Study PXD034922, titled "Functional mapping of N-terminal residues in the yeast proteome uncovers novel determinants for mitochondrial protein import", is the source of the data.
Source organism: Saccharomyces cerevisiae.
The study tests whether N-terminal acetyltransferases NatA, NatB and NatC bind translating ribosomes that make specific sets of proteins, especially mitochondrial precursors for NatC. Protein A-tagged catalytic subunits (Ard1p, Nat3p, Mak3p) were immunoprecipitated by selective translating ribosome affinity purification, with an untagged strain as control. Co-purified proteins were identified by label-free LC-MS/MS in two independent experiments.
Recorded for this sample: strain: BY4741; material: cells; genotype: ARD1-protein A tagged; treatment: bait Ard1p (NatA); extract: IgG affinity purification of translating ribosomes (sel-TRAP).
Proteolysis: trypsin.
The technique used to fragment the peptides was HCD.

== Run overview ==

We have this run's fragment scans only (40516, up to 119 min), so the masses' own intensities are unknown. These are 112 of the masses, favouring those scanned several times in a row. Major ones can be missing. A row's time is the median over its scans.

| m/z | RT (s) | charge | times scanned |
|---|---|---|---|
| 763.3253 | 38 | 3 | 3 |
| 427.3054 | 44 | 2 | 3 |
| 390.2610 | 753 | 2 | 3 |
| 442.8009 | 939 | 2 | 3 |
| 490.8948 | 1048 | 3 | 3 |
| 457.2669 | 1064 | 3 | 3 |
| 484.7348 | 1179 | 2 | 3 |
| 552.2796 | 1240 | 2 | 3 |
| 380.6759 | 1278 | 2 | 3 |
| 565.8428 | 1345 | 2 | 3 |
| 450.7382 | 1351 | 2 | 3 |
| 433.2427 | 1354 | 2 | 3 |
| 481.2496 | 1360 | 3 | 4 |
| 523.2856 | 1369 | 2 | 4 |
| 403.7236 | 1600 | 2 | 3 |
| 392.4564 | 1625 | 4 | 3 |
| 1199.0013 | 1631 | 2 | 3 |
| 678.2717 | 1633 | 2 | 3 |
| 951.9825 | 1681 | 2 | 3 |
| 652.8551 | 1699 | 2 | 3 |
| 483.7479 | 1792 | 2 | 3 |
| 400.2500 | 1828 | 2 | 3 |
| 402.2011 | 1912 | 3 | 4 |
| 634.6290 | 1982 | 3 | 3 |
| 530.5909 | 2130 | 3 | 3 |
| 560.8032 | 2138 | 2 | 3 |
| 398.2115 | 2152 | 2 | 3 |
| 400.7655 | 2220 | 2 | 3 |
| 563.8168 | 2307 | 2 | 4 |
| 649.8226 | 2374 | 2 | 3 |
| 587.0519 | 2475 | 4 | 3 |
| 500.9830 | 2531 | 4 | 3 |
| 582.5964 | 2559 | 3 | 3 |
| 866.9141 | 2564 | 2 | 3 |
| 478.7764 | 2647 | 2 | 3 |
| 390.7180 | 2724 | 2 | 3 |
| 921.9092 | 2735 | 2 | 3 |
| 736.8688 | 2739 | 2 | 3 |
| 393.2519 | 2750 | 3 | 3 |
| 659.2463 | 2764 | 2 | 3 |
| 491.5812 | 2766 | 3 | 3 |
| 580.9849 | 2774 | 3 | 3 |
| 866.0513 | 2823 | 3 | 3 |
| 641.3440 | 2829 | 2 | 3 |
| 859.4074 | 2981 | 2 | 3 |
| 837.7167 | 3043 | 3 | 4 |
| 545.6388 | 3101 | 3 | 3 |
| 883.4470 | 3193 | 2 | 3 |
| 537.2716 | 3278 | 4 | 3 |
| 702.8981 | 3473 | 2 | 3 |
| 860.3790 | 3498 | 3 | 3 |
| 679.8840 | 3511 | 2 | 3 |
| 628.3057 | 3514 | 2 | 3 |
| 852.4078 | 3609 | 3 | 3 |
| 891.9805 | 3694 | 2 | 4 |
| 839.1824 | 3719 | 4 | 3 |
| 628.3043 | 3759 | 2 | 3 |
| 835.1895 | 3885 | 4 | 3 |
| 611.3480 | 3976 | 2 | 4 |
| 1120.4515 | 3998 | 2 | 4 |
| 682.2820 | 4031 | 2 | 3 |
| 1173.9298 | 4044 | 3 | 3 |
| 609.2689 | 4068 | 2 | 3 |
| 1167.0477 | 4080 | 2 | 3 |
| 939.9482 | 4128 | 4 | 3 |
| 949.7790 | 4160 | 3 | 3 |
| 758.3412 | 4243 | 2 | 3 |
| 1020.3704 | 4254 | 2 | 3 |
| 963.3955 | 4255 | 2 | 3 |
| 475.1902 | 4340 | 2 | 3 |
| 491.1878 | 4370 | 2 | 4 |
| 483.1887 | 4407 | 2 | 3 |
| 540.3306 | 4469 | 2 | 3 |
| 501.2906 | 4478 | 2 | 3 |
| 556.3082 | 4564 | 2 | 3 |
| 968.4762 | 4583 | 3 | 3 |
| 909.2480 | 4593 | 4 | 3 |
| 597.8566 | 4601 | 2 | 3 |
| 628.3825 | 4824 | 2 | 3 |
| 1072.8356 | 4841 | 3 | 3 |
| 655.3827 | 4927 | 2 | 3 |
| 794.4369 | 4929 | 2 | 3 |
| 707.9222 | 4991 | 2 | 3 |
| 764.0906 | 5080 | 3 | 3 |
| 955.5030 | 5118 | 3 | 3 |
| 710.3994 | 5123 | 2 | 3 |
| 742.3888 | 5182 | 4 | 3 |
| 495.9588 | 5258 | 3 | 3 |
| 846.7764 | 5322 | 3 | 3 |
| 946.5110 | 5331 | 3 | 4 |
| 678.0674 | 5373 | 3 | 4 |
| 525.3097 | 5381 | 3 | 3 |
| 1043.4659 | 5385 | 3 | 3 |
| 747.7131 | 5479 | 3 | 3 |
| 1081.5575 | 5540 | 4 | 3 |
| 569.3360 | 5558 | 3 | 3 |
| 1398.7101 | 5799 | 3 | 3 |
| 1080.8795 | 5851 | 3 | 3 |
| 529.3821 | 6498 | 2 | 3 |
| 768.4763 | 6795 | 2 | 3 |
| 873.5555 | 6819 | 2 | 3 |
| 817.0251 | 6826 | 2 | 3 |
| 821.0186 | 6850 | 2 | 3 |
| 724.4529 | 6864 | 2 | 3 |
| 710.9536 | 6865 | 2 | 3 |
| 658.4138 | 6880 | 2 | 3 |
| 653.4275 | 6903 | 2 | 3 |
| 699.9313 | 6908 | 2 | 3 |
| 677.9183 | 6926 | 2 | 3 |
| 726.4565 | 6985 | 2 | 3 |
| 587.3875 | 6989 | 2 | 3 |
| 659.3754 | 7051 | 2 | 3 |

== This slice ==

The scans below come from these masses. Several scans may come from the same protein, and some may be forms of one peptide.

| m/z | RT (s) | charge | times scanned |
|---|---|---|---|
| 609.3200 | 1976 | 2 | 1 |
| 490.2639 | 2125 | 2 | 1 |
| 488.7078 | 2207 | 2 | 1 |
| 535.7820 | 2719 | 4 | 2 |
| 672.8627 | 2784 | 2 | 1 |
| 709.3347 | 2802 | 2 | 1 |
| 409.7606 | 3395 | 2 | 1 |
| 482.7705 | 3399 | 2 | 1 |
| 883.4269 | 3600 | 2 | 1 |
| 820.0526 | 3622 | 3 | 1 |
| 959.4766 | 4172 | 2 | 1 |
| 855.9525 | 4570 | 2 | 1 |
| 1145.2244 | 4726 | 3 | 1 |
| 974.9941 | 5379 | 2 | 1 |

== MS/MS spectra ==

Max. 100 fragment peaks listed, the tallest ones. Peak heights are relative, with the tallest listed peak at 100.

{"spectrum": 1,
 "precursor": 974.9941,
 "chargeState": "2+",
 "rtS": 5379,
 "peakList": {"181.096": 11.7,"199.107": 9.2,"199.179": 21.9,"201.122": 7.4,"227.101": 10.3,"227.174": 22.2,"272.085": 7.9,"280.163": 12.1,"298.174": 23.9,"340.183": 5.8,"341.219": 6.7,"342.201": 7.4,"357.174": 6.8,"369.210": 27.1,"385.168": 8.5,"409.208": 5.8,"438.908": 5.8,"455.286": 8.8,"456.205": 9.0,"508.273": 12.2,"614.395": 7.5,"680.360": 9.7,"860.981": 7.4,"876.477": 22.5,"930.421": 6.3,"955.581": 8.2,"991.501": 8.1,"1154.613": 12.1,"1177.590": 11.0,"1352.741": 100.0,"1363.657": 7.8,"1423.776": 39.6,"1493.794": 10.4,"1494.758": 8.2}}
Fragment matches: y5+ at 680.360; y7+ +PV at 876.477; y8+ +D at 991.501; y9+ +W at 1177.590; y10+ +W at 1363.657; b2+ +LL at 227.174; b4+ +LD at 455.286; a2+ at 199.179; internal LLD at 342.201
Top hit: LLLDMWWDPVLYEQK (prob. 99%)

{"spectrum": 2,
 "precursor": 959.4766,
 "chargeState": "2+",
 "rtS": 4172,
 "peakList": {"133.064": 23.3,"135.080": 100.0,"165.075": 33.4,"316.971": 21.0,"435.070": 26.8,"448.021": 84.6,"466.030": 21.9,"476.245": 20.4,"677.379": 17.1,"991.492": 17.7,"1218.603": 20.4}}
Fragment matches: y4+ at 476.245; y8+ at 991.492; y10+ +NL at 1218.603
Top hit: WTQGINNLSEIWDVSR (prob. 60%) / something unlisted (prob. 40%)

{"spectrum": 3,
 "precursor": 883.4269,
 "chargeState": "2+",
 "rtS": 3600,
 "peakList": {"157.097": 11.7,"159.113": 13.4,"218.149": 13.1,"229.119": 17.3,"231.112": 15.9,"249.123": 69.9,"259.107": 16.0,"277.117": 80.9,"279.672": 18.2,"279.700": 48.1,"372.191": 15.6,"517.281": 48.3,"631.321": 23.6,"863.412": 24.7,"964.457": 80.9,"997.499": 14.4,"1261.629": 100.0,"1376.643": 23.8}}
Fragment matches: y2+ +AK at 218.149; y5+ +PAM at 517.281; y6+ +N at 631.321; y8+ +TM at 863.412; y9+ +T at 964.457; y12+ +PSI at 1261.629; y13+ +D at 1376.643; b2+ +EF at 277.117; b2-H2O+ at 259.107; b3-H2O+ at 372.191; a2+ at 249.123; internal ID at 229.119
Top hit: EFIDPSITTMNPAMAK (prob. 99%)

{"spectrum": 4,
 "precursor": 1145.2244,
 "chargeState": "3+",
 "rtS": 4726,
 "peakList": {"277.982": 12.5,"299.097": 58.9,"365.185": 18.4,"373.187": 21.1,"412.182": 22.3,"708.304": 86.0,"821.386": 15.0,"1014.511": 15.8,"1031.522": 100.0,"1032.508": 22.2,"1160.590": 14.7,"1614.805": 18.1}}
Fragment matches: y3+ +SMK at 365.185; y6+ +NDN at 708.304; y7+ +I at 821.386; y9+ +PL at 1031.522; y15+ at 1614.805; y9-NH3+ at 1014.511; b3-H2O+ at 299.097; b4-H2O+ at 412.182; internal PFQ at 373.187
Top hit: NDSLPFQMLSSGAAVATQGGQNLNPLINDNSMK with an M+1 precursor (prob. 60%) / something unlisted (prob. 40%)

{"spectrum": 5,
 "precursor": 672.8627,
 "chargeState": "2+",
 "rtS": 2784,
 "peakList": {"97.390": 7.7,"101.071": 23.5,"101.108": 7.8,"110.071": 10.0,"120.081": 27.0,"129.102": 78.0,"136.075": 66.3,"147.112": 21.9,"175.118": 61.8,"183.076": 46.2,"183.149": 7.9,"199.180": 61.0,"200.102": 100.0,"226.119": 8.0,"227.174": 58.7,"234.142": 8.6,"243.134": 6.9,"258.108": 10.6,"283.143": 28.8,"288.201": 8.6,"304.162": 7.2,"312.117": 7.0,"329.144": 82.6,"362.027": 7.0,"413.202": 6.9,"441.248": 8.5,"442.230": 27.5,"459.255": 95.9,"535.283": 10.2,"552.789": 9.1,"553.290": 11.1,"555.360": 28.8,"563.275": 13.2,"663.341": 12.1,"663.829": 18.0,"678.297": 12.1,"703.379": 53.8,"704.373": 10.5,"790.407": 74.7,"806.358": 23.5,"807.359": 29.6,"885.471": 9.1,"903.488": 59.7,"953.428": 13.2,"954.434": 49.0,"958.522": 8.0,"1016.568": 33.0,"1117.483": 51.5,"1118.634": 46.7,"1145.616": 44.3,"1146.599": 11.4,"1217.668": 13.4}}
Fragment matches: y1+ +K at 147.112; y2+ +S at 234.142; y4+ +PQ at 459.255; y6+ +PF at 703.379; y7+ +S at 790.407; y8+ +L at 903.488; y9+ +I at 1016.568; y10+ +E at 1145.616; b2+ +AQ at 200.102; b3+ +E at 329.144; b4+ +I at 442.230; y1-H2O+ at 129.102; y4-H2O+ at 441.248; y8-H2O+ at 885.471; b2-NH3+ at 183.076; b3-NH3+ at 312.117; internal IL-CO at 199.180; internal PQ at 226.119; internal IL at 227.174; internal EI at 243.134; internal QE at 258.108; immonium Q at 101.071; immonium K at 101.108; immonium F at 120.081
Top hit: AQEILSPFPQSK (prob. 99%)

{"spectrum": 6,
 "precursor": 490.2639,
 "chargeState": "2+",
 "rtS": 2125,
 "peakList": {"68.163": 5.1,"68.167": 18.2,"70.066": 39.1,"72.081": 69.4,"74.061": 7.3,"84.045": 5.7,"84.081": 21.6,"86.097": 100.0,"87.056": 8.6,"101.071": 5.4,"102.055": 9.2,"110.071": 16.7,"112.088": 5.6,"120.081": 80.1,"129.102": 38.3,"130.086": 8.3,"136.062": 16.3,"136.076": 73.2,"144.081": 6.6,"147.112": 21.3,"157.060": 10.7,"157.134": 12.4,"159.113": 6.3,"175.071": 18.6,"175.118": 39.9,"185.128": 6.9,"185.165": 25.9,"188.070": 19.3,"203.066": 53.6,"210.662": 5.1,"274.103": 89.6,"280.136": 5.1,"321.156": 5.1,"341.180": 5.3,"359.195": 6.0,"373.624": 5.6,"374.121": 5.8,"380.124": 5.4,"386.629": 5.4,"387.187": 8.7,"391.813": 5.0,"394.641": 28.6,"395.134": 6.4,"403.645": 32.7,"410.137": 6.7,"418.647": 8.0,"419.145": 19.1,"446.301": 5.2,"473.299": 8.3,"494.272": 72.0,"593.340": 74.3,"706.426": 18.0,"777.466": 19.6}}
Fragment matches: y1+ +R at 175.118; y4+ +GVY at 494.272; y5+ +V at 593.340; y6+ +L at 706.426; y7+ +A at 777.466; b2+ +SD at 203.066; b3+ +A at 274.103; b4+ +L at 387.187; y2-NH3+ at 321.156; a2+ at 175.071; internal AL-CO at 157.134; internal AL at 185.128; immonium V at 72.081; immonium L/I at 86.097; immonium R-NH3 at 112.088; immonium Y at 136.076
Top hit: SDALVGVYR (prob. 99%)

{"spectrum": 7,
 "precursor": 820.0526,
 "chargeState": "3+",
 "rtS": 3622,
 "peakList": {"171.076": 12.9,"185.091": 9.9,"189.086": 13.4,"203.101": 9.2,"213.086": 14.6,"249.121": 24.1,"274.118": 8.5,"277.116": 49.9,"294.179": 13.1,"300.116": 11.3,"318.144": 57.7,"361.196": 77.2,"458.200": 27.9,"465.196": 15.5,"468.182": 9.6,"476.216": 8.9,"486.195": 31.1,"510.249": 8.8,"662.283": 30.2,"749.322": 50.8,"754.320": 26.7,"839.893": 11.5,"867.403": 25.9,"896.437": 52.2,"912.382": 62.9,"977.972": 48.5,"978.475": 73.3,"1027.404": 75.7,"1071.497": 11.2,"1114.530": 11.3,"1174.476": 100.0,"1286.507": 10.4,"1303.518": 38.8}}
Fragment matches: y2+ +FK at 294.179; y4+ +SE at 510.249; y6+ +DE at 754.320; y7+ +L at 867.403; y14++ at 839.893; y15++ +I at 896.437; y16++ +Y at 977.972; y18++ +SW at 1114.530; b2-H2O+ at 213.086; b3-H2O+ at 300.116; b4-H2O+ at 486.195; a2+ at 203.101; y16++ isotope at 978.475
Top hit: ETSWYIERPSNDILDESEFK (prob. 90%)

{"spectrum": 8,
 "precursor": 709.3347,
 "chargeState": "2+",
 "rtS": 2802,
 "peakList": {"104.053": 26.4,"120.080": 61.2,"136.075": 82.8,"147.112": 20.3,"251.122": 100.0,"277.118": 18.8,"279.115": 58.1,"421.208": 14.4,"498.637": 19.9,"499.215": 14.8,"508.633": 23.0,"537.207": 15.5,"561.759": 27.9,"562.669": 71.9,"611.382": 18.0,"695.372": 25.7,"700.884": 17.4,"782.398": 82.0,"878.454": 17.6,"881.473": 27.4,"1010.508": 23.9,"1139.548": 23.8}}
Fragment matches: y1+ +K at 147.112; y6+ at 695.372; y7+ +S at 782.398; y8+ +V at 881.473; y9+ +E at 1010.508; y10+ +E at 1139.548; b2+ +MF at 279.115; b4+ +EE at 537.207; y3-NH3+ at 421.208; y10-NH3++ at 561.759; a2+ at 251.122; internal FE at 277.118; immonium M at 104.053; immonium F at 120.080; immonium Y at 136.075
Top hit: MFEEVSGSIQYK (prob. 99%)

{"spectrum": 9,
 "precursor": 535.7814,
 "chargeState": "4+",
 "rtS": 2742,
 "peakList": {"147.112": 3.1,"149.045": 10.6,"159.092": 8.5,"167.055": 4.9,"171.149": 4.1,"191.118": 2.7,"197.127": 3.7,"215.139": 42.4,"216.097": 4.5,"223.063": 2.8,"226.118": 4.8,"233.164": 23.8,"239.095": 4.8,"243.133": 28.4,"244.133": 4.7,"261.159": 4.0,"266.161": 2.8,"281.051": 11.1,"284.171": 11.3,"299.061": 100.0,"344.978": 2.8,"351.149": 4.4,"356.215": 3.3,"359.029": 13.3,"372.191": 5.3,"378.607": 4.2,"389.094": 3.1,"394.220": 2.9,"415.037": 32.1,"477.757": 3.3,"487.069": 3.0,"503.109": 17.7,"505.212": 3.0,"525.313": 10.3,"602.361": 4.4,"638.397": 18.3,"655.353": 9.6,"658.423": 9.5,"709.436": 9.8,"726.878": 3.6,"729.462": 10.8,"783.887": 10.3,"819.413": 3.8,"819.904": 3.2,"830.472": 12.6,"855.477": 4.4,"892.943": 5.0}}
Fragment matches: y1+ +K at 147.112; y2+ +H at 284.171; y4+ +LQ at 525.313; y5+ +L at 638.397; y6+ +A at 709.436; y14++ at 783.887; y15++ +A at 819.413; y16++ +F at 892.943; b2+ +IE at 243.133; b3+ +L at 356.215; y2-H2O+ at 266.161; y3-H2O+ at 394.220; a2+ at 215.139
Top hit: IELFAN[+0.9840]GKDEANQALLQHK (prob. 60%) / IELFANGKDEAN[+0.9840]QALLQHK (prob. 30%)

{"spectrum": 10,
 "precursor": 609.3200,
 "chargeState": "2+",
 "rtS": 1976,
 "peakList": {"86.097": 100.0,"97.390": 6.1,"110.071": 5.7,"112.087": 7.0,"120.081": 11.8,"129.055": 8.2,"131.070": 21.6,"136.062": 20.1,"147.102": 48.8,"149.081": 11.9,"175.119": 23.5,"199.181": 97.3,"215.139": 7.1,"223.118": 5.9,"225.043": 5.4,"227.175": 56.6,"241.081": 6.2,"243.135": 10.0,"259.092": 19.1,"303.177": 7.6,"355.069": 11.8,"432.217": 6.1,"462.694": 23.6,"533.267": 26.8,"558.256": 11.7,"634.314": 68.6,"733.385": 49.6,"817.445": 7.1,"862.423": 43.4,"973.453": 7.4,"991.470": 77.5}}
Fragment matches: y1+ +R at 175.119; y2+ +Q at 303.177; y3+ +E at 432.217; y4+ +T at 533.267; y5+ +T at 634.314; y6+ +V at 733.385; y7+ +E at 862.423; y8+ +E at 991.470; b2+ +LL at 227.175; y8-H2O+ at 973.453; a2+ at 199.181; internal LE-CO at 215.139; internal EE-H2O at 241.081; internal LE at 243.135; internal EE at 259.092; immonium L/I at 86.097; immonium R-NH3 at 112.087
Top hit: LLEEVTTEQR (prob. 99%)

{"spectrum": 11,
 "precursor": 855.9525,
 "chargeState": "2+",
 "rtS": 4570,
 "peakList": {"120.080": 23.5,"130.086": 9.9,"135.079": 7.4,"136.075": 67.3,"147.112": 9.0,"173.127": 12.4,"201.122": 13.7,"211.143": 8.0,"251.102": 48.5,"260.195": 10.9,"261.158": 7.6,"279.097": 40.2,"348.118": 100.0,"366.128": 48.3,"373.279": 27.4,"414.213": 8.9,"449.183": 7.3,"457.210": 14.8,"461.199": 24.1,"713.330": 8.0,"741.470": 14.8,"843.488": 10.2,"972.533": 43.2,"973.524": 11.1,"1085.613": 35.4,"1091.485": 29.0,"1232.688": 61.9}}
Fragment matches: y1+ +K at 147.112; y2+ +I at 260.195; y3+ +L at 373.279; y7+ at 843.488; y8+ +E at 972.533; y9+ +L at 1085.613; y10+ +F at 1232.688; b2+ +DY at 279.097; b3+ +S at 366.128; y1-NH3+ at 130.086; b3-H2O+ at 348.118; b4-H2O+ at 461.199; a2+ at 251.102; internal SI-CO at 173.127; internal SI at 201.122; internal IF at 261.158; immonium F at 120.080; immonium Y at 136.075
Top hit: DYSIFLENENILIK (prob. 99%)

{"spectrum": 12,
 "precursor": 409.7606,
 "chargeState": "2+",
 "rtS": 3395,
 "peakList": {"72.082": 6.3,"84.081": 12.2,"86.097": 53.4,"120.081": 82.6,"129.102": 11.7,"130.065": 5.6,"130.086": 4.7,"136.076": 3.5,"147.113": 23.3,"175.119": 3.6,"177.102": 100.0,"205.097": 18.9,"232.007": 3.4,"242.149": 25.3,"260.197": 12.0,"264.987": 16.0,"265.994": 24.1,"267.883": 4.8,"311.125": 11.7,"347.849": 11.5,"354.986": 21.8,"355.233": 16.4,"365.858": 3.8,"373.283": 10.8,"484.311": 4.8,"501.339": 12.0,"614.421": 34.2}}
Fragment matches: y1+ +K at 147.113; y2+ +L at 260.197; y3+ +L at 373.283; y4+ +Q at 501.339; y5+ +L at 614.421; b2+ +GF at 205.097; y1-H2O+ at 129.102; y1-NH3+ at 130.086; y4-NH3+ at 484.311; a2+ at 177.102; internal LQ at 242.149; internal LQL at 355.233; immonium K-NH3 at 84.081; immonium L/I at 86.097; immonium F at 120.081
Top hit: GFLQLLK (prob. 99%)

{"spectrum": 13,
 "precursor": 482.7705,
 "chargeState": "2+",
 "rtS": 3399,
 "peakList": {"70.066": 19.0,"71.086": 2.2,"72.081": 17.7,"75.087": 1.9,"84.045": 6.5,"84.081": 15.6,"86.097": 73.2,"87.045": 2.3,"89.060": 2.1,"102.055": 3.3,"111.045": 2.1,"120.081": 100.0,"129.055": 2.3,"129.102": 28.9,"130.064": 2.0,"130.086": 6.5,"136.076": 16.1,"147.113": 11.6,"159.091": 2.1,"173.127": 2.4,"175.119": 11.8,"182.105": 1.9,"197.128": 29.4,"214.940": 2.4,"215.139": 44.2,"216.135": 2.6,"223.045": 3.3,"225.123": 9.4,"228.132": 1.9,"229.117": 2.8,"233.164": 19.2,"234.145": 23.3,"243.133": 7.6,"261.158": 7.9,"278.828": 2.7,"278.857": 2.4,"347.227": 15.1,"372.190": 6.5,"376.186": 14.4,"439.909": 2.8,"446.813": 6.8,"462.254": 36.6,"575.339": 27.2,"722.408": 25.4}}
Fragment matches: y1+ +K at 147.113; y2+ +S at 234.145; y3+ +L at 347.227; y4+ +D at 462.254; y5+ +L at 575.339; y6+ +F at 722.408; b2+ +EL at 243.133; y1-H2O+ at 129.102; y1-NH3+ at 130.086; y2-H2O+ at 216.135; b2-H2O+ at 225.123; b3-H2O+ at 372.190; a1+ at 102.055; a2+ at 215.139; internal LD at 229.117; internal LF-CO at 233.164; internal LF at 261.158; internal FLD at 376.186; immonium E-H2O at 84.045; immonium K-NH3 at 84.081; immonium L/I at 86.097; immonium F at 120.081
Top hit: ELFLDLSK (prob. 99%)

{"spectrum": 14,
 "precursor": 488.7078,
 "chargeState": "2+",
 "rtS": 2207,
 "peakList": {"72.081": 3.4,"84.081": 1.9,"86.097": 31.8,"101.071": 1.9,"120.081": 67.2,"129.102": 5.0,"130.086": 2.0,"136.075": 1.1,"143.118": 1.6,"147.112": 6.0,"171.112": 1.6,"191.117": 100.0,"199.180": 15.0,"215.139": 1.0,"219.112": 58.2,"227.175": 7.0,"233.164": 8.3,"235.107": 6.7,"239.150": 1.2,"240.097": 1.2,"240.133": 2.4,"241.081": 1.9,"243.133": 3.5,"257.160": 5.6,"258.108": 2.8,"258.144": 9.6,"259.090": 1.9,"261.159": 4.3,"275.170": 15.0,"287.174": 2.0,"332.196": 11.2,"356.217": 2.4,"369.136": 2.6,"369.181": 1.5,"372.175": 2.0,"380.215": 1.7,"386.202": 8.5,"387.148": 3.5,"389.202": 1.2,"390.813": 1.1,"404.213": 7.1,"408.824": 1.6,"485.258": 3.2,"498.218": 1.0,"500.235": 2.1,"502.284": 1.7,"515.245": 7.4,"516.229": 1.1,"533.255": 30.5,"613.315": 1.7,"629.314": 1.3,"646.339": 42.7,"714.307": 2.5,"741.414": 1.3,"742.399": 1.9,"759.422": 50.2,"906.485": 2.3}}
Fragment matches: y1+ +K at 147.112; y6+ at 714.307; y1-H2O+ at 129.102; y1-NH3+ at 130.086; y2-H2O+ at 258.144; a2+ at 235.107; immonium K-NH3 at 84.081; immonium F at 120.081; immonium Y at 136.075
Top hit: DFGYMSEK (prob. 90%)

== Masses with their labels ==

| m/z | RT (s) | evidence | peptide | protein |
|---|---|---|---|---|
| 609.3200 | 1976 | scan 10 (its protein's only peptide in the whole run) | LLEEVTTEQR | PUF4 (rests on one peptide) |
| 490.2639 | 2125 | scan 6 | SDALVGVYR | SMC1 |
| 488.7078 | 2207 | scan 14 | DFGYMSEK | CCR4 |
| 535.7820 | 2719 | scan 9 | IELFAN[+0.9840]GKDEANQALLQHK (site uncertain) | CCR4 |
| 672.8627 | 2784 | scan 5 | AQEILSPFPQSK | NRP1 |
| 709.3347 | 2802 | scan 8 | MFEEVSGSIQYK | SMC1 |
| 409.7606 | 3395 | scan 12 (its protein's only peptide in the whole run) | GFLQLLK | RTS2 (rests on one peptide) |
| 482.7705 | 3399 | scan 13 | ELFLDLSK | CTK3 |
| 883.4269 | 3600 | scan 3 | EFIDPSITTMNPAMAK | LOA1 |
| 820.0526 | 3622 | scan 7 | ETSWYIERPSNDILDESEFK | CTK3 |
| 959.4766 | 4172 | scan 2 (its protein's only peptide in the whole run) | WTQGINNLSEIWDVSR (uncertain) | PRP8, if the peptide is right (rests on one peptide) |
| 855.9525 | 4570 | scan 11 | DYSIFLENENILIK | SMC1 |
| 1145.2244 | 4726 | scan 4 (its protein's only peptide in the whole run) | NDSLPFQMLSSGAAVATQGGQNLNPLINDNSMK with an M+1 precursor (uncertain) | PUF4, if the peptide is right (rests on one peptide) |
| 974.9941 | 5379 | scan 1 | LLLDMWWDPVLYEQK | MNN10 |

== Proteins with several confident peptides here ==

- Scans 6, 8 and 11: 3 peptides of Structural maintenance of chromosomes protein 1 (SMC1, P32908). These scans cover residues 130-143, 168-179 and 1198-1206 of its 1225 residues.
- Scans 7 and 13: 2 peptides of CTD kinase subunit gamma (CTK3, P46963). These scans cover residues 138-145 and 243-262 of its 296 residues.
- Scans 9 and 14: 2 peptides of CCR4-Not complex 3'-5'-exoribonuclease subunit Ccr4 (CCR4, P31384). These scans cover residues 288-306 and 741-748 of its 837 residues.